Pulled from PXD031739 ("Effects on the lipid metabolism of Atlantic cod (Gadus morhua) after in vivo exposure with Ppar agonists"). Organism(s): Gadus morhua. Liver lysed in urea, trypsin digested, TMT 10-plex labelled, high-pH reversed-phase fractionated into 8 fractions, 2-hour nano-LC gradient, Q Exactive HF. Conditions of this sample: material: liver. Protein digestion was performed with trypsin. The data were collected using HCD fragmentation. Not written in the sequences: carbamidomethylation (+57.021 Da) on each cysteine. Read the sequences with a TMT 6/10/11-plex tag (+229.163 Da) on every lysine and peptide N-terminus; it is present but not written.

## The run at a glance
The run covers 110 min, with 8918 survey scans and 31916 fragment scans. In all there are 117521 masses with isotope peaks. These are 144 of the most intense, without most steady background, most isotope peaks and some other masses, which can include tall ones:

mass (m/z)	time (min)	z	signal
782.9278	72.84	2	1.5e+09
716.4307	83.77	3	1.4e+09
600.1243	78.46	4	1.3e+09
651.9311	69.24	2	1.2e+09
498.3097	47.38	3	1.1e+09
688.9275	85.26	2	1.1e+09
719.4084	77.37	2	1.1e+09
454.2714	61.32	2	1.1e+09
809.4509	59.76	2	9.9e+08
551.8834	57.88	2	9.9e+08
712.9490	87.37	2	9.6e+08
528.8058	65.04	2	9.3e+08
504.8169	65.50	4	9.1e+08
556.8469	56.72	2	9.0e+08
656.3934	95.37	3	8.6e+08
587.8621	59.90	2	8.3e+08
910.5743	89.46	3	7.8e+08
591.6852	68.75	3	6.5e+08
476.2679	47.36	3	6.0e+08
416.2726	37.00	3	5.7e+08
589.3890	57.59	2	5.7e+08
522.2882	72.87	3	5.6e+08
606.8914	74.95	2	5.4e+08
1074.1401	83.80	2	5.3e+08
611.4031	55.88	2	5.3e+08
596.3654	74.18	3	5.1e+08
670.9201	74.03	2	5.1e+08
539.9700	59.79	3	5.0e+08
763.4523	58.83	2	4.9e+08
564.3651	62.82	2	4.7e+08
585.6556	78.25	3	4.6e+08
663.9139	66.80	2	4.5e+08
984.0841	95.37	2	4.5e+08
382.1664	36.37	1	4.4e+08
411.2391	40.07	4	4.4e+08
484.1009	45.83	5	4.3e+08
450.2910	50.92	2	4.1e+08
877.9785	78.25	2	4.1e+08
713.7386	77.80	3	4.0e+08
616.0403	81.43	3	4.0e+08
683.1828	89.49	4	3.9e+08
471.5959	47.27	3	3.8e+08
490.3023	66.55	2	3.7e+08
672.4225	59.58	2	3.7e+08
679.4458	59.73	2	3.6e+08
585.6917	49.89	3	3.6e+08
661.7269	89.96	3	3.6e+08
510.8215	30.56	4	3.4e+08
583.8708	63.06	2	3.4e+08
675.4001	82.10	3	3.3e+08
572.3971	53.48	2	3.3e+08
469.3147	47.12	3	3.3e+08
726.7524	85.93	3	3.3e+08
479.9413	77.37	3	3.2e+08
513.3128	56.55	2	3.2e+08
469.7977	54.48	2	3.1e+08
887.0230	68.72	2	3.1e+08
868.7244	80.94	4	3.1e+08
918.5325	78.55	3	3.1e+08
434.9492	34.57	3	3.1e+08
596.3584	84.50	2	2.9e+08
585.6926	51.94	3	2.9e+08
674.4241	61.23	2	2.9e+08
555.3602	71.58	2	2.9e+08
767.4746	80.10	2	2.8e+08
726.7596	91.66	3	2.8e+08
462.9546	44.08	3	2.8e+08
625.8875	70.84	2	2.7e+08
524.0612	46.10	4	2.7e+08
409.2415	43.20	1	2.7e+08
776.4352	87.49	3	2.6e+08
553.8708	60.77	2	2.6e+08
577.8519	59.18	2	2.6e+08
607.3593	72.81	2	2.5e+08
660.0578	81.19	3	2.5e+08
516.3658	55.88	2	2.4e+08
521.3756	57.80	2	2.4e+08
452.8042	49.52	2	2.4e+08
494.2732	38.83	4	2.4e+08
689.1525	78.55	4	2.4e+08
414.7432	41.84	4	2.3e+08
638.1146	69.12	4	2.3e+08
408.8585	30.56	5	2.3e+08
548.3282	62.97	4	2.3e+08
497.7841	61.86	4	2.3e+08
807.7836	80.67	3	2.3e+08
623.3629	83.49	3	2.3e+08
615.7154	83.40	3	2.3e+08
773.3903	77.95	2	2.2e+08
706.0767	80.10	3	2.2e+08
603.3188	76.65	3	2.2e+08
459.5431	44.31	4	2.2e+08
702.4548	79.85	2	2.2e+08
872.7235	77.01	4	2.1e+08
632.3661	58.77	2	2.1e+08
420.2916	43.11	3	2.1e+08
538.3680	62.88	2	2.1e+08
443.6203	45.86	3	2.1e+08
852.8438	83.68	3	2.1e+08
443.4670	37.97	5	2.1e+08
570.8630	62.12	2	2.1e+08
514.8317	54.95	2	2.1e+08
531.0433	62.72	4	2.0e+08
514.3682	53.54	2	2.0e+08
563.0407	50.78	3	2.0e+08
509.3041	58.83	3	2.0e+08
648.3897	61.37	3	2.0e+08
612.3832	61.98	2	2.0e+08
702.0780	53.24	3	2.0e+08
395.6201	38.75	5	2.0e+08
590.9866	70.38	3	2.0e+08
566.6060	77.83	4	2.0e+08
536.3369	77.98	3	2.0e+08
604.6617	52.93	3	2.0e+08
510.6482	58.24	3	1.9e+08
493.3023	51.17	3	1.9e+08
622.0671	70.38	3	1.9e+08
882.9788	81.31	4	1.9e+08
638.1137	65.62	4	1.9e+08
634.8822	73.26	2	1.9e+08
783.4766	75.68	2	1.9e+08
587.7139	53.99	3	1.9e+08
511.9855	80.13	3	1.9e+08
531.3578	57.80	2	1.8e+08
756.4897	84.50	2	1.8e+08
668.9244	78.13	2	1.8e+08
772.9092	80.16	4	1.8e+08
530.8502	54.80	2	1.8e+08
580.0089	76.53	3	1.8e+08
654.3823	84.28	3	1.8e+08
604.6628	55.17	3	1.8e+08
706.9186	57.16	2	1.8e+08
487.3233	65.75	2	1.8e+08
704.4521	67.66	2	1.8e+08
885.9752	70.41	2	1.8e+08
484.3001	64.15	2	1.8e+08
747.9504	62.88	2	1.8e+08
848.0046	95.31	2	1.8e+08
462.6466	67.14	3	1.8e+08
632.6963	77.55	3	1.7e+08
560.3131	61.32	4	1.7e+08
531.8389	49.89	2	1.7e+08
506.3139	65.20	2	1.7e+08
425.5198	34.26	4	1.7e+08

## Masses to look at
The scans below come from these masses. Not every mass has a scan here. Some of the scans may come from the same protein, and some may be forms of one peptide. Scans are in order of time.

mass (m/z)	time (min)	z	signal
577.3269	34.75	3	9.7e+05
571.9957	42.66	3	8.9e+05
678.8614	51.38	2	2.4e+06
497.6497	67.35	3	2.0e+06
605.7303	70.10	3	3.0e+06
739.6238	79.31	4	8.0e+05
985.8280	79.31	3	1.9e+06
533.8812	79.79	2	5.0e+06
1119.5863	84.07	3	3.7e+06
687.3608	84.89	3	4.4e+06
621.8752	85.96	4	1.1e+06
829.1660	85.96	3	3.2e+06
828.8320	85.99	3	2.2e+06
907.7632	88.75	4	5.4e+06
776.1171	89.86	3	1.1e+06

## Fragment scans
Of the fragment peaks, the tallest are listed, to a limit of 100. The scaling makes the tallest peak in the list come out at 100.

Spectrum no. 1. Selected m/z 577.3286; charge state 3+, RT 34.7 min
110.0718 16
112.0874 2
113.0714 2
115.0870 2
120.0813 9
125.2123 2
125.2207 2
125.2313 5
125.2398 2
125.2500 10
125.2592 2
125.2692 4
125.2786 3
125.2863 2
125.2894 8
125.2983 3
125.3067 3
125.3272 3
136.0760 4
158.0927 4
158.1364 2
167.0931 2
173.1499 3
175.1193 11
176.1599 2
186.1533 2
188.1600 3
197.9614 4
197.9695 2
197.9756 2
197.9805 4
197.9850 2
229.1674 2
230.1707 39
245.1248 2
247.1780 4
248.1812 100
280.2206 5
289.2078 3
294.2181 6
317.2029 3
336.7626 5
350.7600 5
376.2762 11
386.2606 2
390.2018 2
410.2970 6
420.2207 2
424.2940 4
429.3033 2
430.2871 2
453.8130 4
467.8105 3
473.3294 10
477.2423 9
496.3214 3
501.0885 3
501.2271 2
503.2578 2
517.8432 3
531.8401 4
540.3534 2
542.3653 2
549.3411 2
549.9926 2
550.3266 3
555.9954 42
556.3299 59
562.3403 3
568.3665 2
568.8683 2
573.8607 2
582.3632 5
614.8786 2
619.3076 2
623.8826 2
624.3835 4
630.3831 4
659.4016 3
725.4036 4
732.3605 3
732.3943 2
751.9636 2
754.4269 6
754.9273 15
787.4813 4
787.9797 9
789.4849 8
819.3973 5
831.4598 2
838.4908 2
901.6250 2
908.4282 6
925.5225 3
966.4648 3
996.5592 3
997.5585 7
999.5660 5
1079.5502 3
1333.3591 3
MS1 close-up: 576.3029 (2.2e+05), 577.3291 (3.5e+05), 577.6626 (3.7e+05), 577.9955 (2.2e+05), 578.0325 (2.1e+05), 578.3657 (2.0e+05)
Peak assignments: immonium R-NH3 112.0874, immonium F 120.0813, y1-NH3 158.0927, y1 175.1193, cleaved tag 230.1707, y2-NH3 245.1248, b1^2 294.2181, b2^2 350.7600, y4 420.2207, b3^2 424.2940, b4^2 467.8105, b5^2 496.3214, y5-CH4SO 503.2578, b6^2 531.8401, parent-CH4SO^3 555.9954, parent-CH4SO^3 isotope 556.3299, b7^2 582.3632, y8-CH4SO 732.3605, y9-CH4SO 819.3973, y10-CH4SO 966.4648, y11-CH4SO 1079.5502
Peptide call: KLFSGATM[+15.9949]ASSR (90%)
Source protein: Solute carrier family 25 member 10b (slc25a10b, A0A8C4ZIA2)
Probably mixed in: CQTLVAKPK/3 at m/z 578.03, with y1 376.2762, y2 473.3294, b3 619.3076, b4 732.3943, b5 831.4598, y4 901.6250

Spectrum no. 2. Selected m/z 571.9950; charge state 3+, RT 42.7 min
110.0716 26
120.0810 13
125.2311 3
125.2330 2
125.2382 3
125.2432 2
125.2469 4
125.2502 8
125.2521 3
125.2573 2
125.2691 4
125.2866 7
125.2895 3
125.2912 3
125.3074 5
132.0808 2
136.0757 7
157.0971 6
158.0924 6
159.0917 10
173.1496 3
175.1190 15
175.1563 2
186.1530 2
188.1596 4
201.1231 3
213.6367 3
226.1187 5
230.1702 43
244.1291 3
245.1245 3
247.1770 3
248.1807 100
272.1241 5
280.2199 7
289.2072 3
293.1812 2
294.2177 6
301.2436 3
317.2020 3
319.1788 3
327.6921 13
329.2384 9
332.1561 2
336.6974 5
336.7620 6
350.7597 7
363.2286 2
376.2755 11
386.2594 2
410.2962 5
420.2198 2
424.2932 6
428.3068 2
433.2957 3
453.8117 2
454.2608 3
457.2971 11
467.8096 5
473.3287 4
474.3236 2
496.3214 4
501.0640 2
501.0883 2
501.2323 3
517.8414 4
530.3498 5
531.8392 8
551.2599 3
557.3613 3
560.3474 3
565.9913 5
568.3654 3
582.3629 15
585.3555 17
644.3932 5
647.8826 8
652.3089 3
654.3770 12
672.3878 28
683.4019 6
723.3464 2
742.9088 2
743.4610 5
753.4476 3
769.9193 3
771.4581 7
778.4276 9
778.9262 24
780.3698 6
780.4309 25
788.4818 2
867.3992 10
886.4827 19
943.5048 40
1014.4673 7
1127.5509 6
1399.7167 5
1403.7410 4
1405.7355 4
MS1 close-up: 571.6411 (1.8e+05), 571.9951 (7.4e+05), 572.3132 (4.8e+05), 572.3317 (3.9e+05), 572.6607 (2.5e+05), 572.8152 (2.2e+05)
Compared with scan 1, this peptide measures about 16.00 Da lighter. The peaks in common include that scan's b2^2, b3^2, b4^2, b5^2, b6^2, b7^2, y1 and y4.
Peak assignments: immonium F 120.0810, y1-NH3 158.0924, y1 175.1190, cleaved tag 230.1702, y2-NH3 245.1245, b1^2 294.2177, y3-NH3 332.1561, b2^2 350.7597, y4 420.2198, b3^2 424.2932, b4^2 467.8096, b5^2 496.3214, b6^2 531.8392, y5 551.2599, parent-H2O^3 565.9913, b7^2 582.3629, b8^2 647.8826, y6 652.3089, b9^2 683.4019, y7 723.3464, y8 780.3698, y9 867.3992, y10 1014.4673, y11 1127.5509
Peptide call: KLFSGATMASSR (99%)
Source protein: Solute carrier family 25 member 10b (slc25a10b, A0A8C4ZIA2)

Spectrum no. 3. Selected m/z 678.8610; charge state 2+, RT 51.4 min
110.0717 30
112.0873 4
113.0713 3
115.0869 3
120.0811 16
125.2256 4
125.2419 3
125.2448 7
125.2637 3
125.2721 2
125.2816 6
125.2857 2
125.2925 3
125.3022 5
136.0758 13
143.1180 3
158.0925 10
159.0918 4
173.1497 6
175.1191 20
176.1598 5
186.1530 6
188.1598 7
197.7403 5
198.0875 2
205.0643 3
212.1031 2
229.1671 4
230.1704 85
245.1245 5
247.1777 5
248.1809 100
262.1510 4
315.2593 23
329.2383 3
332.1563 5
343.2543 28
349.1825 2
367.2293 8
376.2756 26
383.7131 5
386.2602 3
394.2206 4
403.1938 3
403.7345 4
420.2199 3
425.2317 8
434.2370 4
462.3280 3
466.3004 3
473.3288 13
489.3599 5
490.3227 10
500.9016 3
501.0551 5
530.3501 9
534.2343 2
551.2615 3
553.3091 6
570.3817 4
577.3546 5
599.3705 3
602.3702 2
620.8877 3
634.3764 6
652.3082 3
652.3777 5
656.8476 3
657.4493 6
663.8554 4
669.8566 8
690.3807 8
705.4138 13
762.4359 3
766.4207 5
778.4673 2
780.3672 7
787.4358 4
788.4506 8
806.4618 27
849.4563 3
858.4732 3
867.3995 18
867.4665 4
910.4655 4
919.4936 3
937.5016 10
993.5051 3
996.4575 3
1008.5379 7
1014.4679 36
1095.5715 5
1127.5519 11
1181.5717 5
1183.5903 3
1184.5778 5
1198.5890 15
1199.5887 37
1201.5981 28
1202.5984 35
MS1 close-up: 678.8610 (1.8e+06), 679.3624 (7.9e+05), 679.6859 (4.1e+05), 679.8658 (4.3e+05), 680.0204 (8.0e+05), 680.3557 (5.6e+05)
Compared with scan 2, this peptide measures about 357.26 Da lighter. Shared peaks include that scan's y1, y4, y5, y6, y8, y9 and y10.
Peak assignments: immonium R-NH3 112.0873, immonium F 120.0811, y1-NH3 158.0925, y1 175.1191, cleaved tag 230.1704, y2-NH3 245.1245, y2 262.1510, a1 315.2593, y3-NH3 332.1563, b1 343.2543, y3 349.1825, y4-NH3 403.1938, y4 420.2199, a2 462.3280, b2 490.3227, y5-NH3 534.2343, y5 551.2615, b3 577.3546, b4 634.3764, y6 652.3082, parent-H2O^2 669.8566, b5 705.4138, a6 778.4673, y8 780.3672, b6-H2O 788.4506, b6 806.4618, y9 867.3995, b7-H2O 919.4936, b7 937.5016, y10-H2O 996.4575, b8 1008.5379, y10 1014.4679, b9 1095.5715
Peptide call: LFSGATMASSR (99%)
Source protein: Solute carrier family 25 member 10b (slc25a10b, A0A8C4ZIA2)

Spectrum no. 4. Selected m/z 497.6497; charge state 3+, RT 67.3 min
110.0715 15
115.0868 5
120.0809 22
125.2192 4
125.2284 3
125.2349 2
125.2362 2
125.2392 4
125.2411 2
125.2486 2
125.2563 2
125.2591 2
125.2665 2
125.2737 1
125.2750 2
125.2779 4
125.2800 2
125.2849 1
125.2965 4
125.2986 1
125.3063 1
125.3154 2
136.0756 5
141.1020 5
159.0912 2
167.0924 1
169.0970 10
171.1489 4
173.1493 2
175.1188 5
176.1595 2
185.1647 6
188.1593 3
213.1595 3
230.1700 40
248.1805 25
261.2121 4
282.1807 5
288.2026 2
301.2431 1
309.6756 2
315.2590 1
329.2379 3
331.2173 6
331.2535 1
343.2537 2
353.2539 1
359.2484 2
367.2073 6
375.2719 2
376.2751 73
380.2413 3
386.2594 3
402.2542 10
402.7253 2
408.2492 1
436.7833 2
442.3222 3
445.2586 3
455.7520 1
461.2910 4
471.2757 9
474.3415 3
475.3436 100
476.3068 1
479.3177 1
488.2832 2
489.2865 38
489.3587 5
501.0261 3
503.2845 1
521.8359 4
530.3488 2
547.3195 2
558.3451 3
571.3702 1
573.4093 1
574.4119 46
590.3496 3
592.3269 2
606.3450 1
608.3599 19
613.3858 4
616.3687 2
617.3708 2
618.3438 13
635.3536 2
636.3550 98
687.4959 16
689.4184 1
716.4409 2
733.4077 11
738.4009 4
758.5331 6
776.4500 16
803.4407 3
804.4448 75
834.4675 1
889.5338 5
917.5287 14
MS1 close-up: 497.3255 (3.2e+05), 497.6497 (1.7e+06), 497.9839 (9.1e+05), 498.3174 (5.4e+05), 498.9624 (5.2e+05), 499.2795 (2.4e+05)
Peak assignments: immonium F 120.0809, int(PA-CO) 141.1020, int(PA) 169.0970, int(LV-CO) 185.1647, int(LV) 213.1595, cleaved tag 230.1700, int(PAL) 282.1807, b1 331.2173, y1-NH3 359.2484, y1 376.2751, b2 402.2542, a3 461.2910, b3-H2O 471.2757, y2 475.3436, b3 489.2865, y3 574.4119, a4 608.3599, b4-H2O 618.3438, b4 636.3550, y4 687.4959, b5 733.4077, y5 758.5331, a6 776.4500, b6 804.4448, a7 889.5338, b7 917.5287
Peptide call: TASFPALVVK (99%)
Source protein: Trifunctional purine biosynthetic protein adenosine-3 (gart, A0A8C5C204)

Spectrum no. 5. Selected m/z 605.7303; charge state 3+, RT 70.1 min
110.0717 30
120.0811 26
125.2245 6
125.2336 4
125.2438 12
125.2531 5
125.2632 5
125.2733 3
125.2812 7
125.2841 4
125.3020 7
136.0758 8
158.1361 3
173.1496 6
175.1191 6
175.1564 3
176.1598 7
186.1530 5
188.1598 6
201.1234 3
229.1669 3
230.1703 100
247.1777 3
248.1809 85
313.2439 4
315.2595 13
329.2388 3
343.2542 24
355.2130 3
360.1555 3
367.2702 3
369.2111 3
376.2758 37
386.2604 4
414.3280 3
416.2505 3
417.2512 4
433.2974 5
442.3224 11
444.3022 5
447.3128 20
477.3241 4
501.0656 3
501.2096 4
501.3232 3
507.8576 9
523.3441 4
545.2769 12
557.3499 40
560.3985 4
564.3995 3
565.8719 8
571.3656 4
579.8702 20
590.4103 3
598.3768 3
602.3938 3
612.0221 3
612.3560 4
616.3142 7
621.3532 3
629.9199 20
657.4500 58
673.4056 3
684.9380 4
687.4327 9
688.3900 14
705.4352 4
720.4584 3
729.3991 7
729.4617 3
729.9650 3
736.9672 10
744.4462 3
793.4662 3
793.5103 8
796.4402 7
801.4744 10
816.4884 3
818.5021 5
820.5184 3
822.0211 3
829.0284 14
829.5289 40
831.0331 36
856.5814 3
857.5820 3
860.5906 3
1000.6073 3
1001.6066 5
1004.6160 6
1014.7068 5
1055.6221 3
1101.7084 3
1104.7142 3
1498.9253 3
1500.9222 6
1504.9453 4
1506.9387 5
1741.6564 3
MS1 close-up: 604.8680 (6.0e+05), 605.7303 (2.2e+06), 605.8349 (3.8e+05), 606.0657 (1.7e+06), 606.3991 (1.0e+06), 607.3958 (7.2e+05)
Peak assignments: cleaved tag 230.1703, a1 315.2595, b1 343.2542, y1 376.2758, a2 414.3280, b2 442.3224, y2 447.3128, y5^2 507.8576, b3 557.3499, y3 560.3985, y6^2 564.3995, b6^2 579.8702, int(MIK) 602.3938, y7^2 629.9199, y4 657.4500, b8^2 684.9380, y8^2 687.4327, b4 688.3900, b9^2 720.4584, y9^2 736.9672, b5 801.4744, y5 1014.7068
Peptide call: LVDMIKPLAK (99%)
Source protein: Trifunctional purine biosynthetic protein adenosine-3 (gart, A0A8C5C204)

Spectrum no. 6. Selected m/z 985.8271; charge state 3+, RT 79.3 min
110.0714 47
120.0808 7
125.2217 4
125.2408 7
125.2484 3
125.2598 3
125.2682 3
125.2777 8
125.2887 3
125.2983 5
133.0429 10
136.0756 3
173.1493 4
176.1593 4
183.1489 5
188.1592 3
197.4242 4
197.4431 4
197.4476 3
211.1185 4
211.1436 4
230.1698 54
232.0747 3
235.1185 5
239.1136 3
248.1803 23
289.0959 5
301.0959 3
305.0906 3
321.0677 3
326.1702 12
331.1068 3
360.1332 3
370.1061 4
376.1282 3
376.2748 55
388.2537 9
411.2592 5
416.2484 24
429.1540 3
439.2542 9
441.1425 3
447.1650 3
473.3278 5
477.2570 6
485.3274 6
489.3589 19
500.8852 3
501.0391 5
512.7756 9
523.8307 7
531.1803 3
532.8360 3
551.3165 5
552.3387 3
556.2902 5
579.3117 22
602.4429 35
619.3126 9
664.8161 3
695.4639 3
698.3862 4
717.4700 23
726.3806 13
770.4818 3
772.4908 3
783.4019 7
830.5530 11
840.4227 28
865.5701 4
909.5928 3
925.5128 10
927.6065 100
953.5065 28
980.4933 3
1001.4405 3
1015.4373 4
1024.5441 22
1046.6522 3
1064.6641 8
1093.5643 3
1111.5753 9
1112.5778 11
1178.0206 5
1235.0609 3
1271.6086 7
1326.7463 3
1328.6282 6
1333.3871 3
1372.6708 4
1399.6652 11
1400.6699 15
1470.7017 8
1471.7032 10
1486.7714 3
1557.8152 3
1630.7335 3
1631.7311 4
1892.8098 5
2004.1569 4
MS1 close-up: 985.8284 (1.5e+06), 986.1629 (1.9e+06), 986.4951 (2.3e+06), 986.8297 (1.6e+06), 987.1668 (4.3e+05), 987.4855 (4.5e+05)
Peak assignments: immonium H 110.0714, immonium F 120.0808, immonium C(cam) 133.0429, immonium Y 136.0756, int(PL-CO) 183.1489, int(TH-CO) 211.1185, int(PL) 211.1436, cleaved tag 230.1698, int(AC) 232.0747, int(HP) 235.1185, int(TH) 239.1136, int(CGA) 289.0959, int(SCG) 305.0906, int(CC) 321.0677, int(PLD) 326.1702, int(CGAA) 360.1332, int(ASCG) 376.1282, y1 376.2748, a1 388.2537, b1 416.2484, int(PLDL) 439.2542, y2 489.3589, y7-H2O^2 523.8307, y7^2 532.8360, a2 551.3165, int(PLDLI) 552.3387, b2 579.3117, y3 602.4429, a3 698.3862, y4 717.4700, b3 726.3806, b4 783.4019, y5 830.5530, b5 840.4227, y6-H2O 909.5928, a6 925.5128, y6 927.6065, b6 953.5065, b7 1024.5441, y7-H2O 1046.6522, y7 1064.6641, b8-H2O 1093.5643, b8 1111.5753, b8 isotope 1112.5778, b9 1271.6086, b10 1328.6282, b11 1399.6652, b11 isotope 1400.6699, b12 1470.7017, b12 isotope 1471.7032, b13 1630.7335, b13 isotope 1631.7311
Peptide call: WYFGGIASCGAACCTHPLDLIK (99%)
Source protein: Solute carrier family 25 member 10b (slc25a10b, A0A8C4ZIA2)

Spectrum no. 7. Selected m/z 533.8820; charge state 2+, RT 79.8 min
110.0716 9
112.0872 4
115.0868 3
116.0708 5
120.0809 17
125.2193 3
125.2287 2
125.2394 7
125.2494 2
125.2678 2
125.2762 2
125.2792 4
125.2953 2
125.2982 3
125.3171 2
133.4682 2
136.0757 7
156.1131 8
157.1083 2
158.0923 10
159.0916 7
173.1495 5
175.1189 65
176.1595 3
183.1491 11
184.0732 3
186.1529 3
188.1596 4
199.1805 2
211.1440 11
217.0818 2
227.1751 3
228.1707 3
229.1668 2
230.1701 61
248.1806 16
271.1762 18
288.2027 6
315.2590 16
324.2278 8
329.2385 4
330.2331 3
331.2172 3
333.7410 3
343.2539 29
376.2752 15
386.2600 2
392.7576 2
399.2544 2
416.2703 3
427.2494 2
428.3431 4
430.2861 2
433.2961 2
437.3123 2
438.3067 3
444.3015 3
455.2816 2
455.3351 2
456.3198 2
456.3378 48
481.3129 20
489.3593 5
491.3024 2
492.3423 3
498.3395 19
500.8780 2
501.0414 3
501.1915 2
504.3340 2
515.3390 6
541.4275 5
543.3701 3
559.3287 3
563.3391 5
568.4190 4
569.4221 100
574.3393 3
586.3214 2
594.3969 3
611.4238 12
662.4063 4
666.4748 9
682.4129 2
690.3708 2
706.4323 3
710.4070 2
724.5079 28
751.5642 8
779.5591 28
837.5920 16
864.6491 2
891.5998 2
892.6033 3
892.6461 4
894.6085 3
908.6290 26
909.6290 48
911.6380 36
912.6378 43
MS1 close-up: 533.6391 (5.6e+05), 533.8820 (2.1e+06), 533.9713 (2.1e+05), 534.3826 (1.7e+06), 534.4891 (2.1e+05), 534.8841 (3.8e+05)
Peak assignments: immonium R-NH3 112.0872, y1-H2O 157.1083, y1-NH3 158.0923, y1 175.1189, int(LP-CO) 183.1491, int(LL-CO) 199.1805, int(LP) 211.1440, int(LL) 227.1751, cleaved tag 230.1701, y2-NH3 271.1762, y2 288.2027, a1 315.2590, int(LLP) 324.2278, b1 343.2539, a2 428.3431, int(LLPI) 437.3123, b2 456.3378, y4-NH3 481.3129, y4 498.3395, a3 541.4275, b3 569.4221, y5-NH3 594.3969, y5 611.4238, b4 666.4748, y6 724.5079, a5 751.5642, b5 779.5591, a6 864.6491, b6 892.6461
Peptide call: LLLPILR (75%) / anything else (25%)
Source protein: Trifunctional purine biosynthetic protein adenosine-3 (gart, A0A8C5C204), if the peptide is right

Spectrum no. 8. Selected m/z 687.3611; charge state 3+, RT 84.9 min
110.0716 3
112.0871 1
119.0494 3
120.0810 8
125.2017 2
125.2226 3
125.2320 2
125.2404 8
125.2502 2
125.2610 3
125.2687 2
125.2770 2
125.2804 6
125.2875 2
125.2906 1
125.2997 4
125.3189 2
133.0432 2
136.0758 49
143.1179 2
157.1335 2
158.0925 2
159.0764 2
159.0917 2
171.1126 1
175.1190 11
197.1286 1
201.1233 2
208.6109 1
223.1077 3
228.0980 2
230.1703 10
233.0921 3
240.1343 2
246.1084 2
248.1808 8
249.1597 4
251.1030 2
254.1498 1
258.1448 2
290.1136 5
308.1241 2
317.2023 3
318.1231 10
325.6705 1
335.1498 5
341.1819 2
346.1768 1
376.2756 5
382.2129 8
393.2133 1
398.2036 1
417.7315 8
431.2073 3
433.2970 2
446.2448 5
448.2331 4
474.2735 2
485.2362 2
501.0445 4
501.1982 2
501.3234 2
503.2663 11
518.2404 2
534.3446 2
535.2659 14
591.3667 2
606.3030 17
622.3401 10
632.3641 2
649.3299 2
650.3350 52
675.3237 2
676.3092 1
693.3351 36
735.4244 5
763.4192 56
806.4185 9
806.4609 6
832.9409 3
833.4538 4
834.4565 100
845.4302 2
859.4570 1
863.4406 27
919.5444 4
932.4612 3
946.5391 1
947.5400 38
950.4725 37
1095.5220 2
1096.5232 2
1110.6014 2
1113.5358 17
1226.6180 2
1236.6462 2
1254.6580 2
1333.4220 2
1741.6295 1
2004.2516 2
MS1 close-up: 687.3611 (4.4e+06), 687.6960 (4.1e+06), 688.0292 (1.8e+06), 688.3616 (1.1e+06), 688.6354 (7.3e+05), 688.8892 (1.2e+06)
Peak assignments: immonium R-NH3 112.0871, immonium F 120.0810, immonium C(cam) 133.0432, immonium Y 136.0758, int(GL-CO) 143.1179, y1-NH3 158.0925, int(SA) 159.0764, int(GL) 171.1126, y1 175.1190, int(LS) 201.1233, int(YS-CO) 223.1077, int(SAS-H2O) 228.0980, cleaved tag 230.1703, int(YS-H2O) 233.0921, int(SGL-H2O) 240.1343, int(SAS) 246.1084, int(YS) 251.1030, int(SGL) 258.1448, int(YSG-H2O) 290.1136, int(YSG) 308.1241, b1 317.2023, y2-NH3 318.1231, y2 335.1498, y3-NH3 431.2073, b2 446.2448, y3 448.2331, b3 503.2663, y4-NH3 518.2404, y4 535.2659, y5 606.3030, a4 622.3401, y12^2 649.3299, b4 650.3350, y6-H2O 675.3237, y6-NH3 676.3092, y6 693.3351, a5 735.4244, b5 763.4192, y7 806.4185, a6 806.4609, b6 834.4565, y8-H2O 845.4302, y8 863.4406, a7 919.5444, y9-H2O 932.4612, b7 947.5400, y9 950.4725, y10-H2O 1095.5220, y10-H2O isotope 1096.5232, b8 1110.6014, y10 1113.5358, y11 1226.6180, b10-H2O 1236.6462, b10 1254.6580
Peptide call: SEGFLALYSGLSASLCR (99%)
Source protein: Solute carrier family 25 member 10b (slc25a10b, A0A8C4ZIA2)

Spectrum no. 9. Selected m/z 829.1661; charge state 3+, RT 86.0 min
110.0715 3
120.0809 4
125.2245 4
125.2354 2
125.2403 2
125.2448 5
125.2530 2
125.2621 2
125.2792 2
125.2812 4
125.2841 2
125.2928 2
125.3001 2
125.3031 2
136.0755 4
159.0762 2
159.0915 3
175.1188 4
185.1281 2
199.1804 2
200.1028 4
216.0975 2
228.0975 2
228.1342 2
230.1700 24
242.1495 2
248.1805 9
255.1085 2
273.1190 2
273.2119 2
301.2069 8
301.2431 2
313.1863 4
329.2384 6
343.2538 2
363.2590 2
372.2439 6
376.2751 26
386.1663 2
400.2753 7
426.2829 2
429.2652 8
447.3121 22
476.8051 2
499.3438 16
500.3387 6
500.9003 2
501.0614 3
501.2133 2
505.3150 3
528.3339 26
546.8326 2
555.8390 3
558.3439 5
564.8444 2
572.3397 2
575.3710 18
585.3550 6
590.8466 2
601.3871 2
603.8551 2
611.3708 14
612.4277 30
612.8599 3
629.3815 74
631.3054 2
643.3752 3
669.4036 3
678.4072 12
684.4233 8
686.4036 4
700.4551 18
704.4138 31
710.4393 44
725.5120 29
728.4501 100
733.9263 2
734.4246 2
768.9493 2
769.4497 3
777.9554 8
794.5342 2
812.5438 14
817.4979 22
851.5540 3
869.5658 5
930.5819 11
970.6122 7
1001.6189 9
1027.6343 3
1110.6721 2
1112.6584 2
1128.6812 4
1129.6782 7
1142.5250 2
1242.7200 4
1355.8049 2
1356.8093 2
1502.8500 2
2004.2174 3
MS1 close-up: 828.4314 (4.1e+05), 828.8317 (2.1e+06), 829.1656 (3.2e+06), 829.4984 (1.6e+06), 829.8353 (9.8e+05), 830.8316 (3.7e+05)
Peak assignments: int(GTG) 216.0975, cleaved tag 230.1700, int(GTN-H2O) 255.1085, int(GTN) 273.1190, a1 301.2431, int(LQA) 313.1863, b1 329.2384, y1 376.2751, b2 400.2753, y2 447.3121, b3 499.3438, y3-NH3 558.3439, y3 575.3710, b4 612.4277, y4-H2O 686.4036, y4 704.4138, b5 725.5120, b6-H2O 794.5342, b6 812.5438, y5 817.4979, b7-H2O 851.5540, b7 869.5658, y6 930.5819, b8 970.6122, y7 1001.6189, b9 1027.6343, b10-H2O 1110.6721, y8-NH3 1112.6584, b10 1128.6812, y8 1129.6782, b11 1242.7200, b12 1355.8049, y10 1356.8093
Peptide call: VAVLISGTGTNLQALIEQAK at M+1 (99%)
Source protein: Trifunctional purine biosynthetic protein adenosine-3 (gart, A0A8C5C204)

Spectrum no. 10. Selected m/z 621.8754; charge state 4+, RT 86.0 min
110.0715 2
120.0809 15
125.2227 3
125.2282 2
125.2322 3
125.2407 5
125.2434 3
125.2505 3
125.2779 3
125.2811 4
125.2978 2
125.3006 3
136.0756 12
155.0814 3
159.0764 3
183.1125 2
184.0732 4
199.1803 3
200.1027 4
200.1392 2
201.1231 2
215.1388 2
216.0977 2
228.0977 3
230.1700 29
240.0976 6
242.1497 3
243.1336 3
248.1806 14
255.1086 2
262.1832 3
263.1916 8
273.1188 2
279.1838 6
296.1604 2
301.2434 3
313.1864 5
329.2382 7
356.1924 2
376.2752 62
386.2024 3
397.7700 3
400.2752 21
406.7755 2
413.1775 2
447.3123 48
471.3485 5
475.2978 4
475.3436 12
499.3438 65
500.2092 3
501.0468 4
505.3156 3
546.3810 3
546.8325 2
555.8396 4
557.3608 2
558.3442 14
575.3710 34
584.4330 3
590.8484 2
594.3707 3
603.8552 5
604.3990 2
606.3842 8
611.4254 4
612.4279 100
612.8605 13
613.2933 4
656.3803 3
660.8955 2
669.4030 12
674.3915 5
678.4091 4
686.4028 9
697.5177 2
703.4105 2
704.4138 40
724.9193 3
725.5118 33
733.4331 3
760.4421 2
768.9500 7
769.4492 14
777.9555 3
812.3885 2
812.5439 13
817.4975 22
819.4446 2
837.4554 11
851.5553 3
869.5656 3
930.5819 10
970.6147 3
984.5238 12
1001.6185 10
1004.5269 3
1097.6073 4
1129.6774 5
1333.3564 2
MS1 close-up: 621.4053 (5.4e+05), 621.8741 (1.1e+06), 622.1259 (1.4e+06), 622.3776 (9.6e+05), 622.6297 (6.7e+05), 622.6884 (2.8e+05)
Peak assignments: int(GT) 159.0764, int(IS-H2O) 183.1125, int(QA) 200.1027, int(IS) 201.1231, int(IE-CO) 215.1388, int(TN) 216.0977, cleaved tag 230.1700, int(LQ) 242.1497, int(IE) 243.1336, int(GTN-H2O) 255.1086, int(GTN) 273.1188, a1 301.2434, int(LQA) 313.1864, b1 329.2382, int(NLQ) 356.1924, y1 376.2752, int(GTNL) 386.2024, b2 400.2752, y2 447.3123, a3 471.3485, b3 499.3438, y3-H2O 557.3608, y3-NH3 558.3442, y3 575.3710, a4 584.4330, b4 612.4279, y4-H2O 686.4028, a5 697.5177, y4 704.4138, b5 725.5118, b6 812.5439, y5 817.4975, b7-H2O 851.5553, b7 869.5656, y6 930.5819, b8 970.6147, y7 1001.6185, y8 1129.6774
Peptide call: VAVLISGTGTNLQALIEQAK (99%)
Source protein: Trifunctional purine biosynthetic protein adenosine-3 (gart, A0A8C5C204)

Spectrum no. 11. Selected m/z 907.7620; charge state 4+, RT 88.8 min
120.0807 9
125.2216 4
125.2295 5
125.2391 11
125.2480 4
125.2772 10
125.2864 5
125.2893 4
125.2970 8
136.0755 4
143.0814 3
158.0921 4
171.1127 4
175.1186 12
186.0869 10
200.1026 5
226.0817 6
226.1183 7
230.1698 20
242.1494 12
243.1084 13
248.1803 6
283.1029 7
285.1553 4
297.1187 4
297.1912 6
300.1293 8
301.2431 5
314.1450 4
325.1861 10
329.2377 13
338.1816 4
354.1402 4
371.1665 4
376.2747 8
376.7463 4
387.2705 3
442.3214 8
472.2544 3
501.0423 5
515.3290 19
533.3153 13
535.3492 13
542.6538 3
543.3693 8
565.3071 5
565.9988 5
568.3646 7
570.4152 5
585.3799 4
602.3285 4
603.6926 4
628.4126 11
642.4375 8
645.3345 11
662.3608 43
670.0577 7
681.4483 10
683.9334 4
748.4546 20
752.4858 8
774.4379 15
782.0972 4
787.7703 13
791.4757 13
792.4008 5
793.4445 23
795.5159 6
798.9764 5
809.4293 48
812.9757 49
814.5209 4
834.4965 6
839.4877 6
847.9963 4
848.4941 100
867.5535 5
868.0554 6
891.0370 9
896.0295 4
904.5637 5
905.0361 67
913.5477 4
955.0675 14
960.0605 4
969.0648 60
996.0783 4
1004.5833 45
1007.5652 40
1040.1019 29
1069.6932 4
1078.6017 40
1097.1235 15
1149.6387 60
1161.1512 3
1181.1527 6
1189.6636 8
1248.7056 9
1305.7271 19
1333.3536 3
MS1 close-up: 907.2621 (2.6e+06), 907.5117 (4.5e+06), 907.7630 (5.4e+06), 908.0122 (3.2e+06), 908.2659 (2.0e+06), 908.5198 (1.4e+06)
Peak assignments: immonium F 120.0807, immonium Y 136.0755, int(AA) 143.0814, y1-NH3 158.0921, int(AV) 171.1127, y1 175.1186, int(AN) 186.0869, int(QA) 200.1026, int(PGA) 226.1183, cleaved tag 230.1698, int(LQ) 242.1494, int(NQ) 243.1084, int(QGV) 285.1553, int(NQG) 300.1293, a1 301.2431, int(ANQ) 314.1450, int(PGAV) 325.1861, b1 329.2377, y2 338.1816, int(ANQG) 371.1665, b2 442.3214, b8^2 535.3492, b3 543.3693, y5 565.3071, b4 642.4375, y6-NH3 645.3345, y6 662.3608, b11^2 683.9334, b12^2 748.4546, y7-NH3 792.4008, y7 809.4293, b13^2 812.9757, b6 814.5209, b14-H2O^2 839.4877, b14^2 848.4941, b15-H2O^2 896.0295, b15^2 905.0361, b16-H2O^2 960.0605, b16^2 969.0648, b17-NH3^2 996.0783, b17^2 1004.5833, y9 1007.5652, b18^2 1040.1019, b8 1069.6932, y10 1078.6017, b19^2 1097.1235, y11 1149.6387, b20^2 1161.1512, b21-NH3^2 1181.1527, b21^2 1189.6636, y12 1248.7056, y13 1305.7271
Peptide call: VLTVTAVRPSLEEALQAANQGVAAVVFPGAVYR at M+2 (99%)
Source protein: Trifunctional purine biosynthetic protein adenosine-3 (gart, A0A8C5C204)

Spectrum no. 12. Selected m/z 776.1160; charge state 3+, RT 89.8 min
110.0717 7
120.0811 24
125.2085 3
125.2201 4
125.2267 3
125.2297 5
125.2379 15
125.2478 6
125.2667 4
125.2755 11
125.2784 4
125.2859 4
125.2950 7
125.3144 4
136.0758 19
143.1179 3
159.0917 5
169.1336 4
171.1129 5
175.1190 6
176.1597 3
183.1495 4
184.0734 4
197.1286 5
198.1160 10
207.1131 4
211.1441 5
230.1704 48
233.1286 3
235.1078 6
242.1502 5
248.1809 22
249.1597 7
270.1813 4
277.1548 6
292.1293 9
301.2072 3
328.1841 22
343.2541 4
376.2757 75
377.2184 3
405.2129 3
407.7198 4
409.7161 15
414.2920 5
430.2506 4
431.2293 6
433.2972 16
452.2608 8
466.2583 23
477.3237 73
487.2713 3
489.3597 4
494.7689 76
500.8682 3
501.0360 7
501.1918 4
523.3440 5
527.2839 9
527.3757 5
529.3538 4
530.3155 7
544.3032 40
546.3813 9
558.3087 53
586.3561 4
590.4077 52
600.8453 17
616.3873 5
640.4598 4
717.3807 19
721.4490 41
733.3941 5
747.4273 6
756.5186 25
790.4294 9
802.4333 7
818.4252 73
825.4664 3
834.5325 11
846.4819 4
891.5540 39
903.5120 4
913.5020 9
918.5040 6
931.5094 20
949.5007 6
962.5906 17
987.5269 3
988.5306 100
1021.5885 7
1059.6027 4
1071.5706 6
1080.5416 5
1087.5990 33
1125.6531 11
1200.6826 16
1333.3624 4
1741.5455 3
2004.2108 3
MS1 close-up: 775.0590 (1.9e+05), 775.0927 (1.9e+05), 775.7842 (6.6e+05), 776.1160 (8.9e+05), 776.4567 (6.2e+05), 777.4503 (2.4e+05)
Peak assignments: immonium Y 136.0758, int(IG-CO) 143.1179, int(IG) 171.1129, int(YA-CO) 207.1131, cleaved tag 230.1704, int(YA) 235.1078, int(AGL) 242.1502, int(YI-CO) 249.1597, int(IGV) 270.1813, int(YI) 277.1548, int(YAG) 292.1293, b1 301.2072, y1 376.2757, int(LYAG) 405.2129, b2 430.2506, int(PYIG) 431.2293, y2 477.3237, b3 487.2713, a4 530.3155, b4 558.3087, y3 590.4077, y4 721.4490, a6 790.4294, b6 818.4252, y5 834.5325, y6 891.5540, a7 903.5120, b7-H2O 913.5020, b7 931.5094, y7 962.5906, b8 988.5306, a9 1059.6027, b9 1087.5990, y8 1125.6531, b10 1200.6826
Peptide call: AEGAPYIGVLYAGLMLTK at M+1 (99%)
Source protein: Trifunctional purine biosynthetic protein adenosine-3 (gart, A0A8C5C204)

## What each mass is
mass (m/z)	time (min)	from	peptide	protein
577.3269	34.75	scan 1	KLFSGATM[+15.9949]ASSR	slc25a10b
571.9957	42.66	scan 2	KLFSGATMASSR	slc25a10b
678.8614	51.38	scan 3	LFSGATMASSR	slc25a10b
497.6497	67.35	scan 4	TASFPALVVK	gart
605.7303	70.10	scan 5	LVDMIKPLAK	gart
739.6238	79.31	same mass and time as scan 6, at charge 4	WYFGGIASCGAACCTHPLDLIK	slc25a10b
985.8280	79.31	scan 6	WYFGGIASCGAACCTHPLDLIK	slc25a10b
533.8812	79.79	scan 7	LLLPILR (uncertain)	gart, if the peptide is right
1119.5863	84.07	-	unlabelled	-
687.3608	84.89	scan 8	SEGFLALYSGLSASLCR	slc25a10b
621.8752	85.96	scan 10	VAVLISGTGTNLQALIEQAK	gart
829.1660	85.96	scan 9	VAVLISGTGTNLQALIEQAK at M+1	gart
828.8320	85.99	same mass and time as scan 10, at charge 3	VAVLISGTGTNLQALIEQAK	gart
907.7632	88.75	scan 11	VLTVTAVRPSLEEALQAANQGVAAVVFPGAVYR at M+2	gart
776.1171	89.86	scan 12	AEGAPYIGVLYAGLMLTK at M+1	gart

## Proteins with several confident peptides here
- Scans 1, 2, 3, 6 and 8: 4 peptides of Solute carrier family 25 member 10b (slc25a10b, A0A8C4ZIA2). These scans cover residues 9-30, 53-69 and 158-169 of its 286 residues.
- Scans 4, 5, 9, 10, 11 and 12: 5 peptides of Trifunctional purine biosynthetic protein adenosine-3 (gart, A0A8C5C204). These scans cover residues 139-148, 264-281, 386-418, 450-459 and 823-842 of its 1025 residues. Scan 7 may belong here too.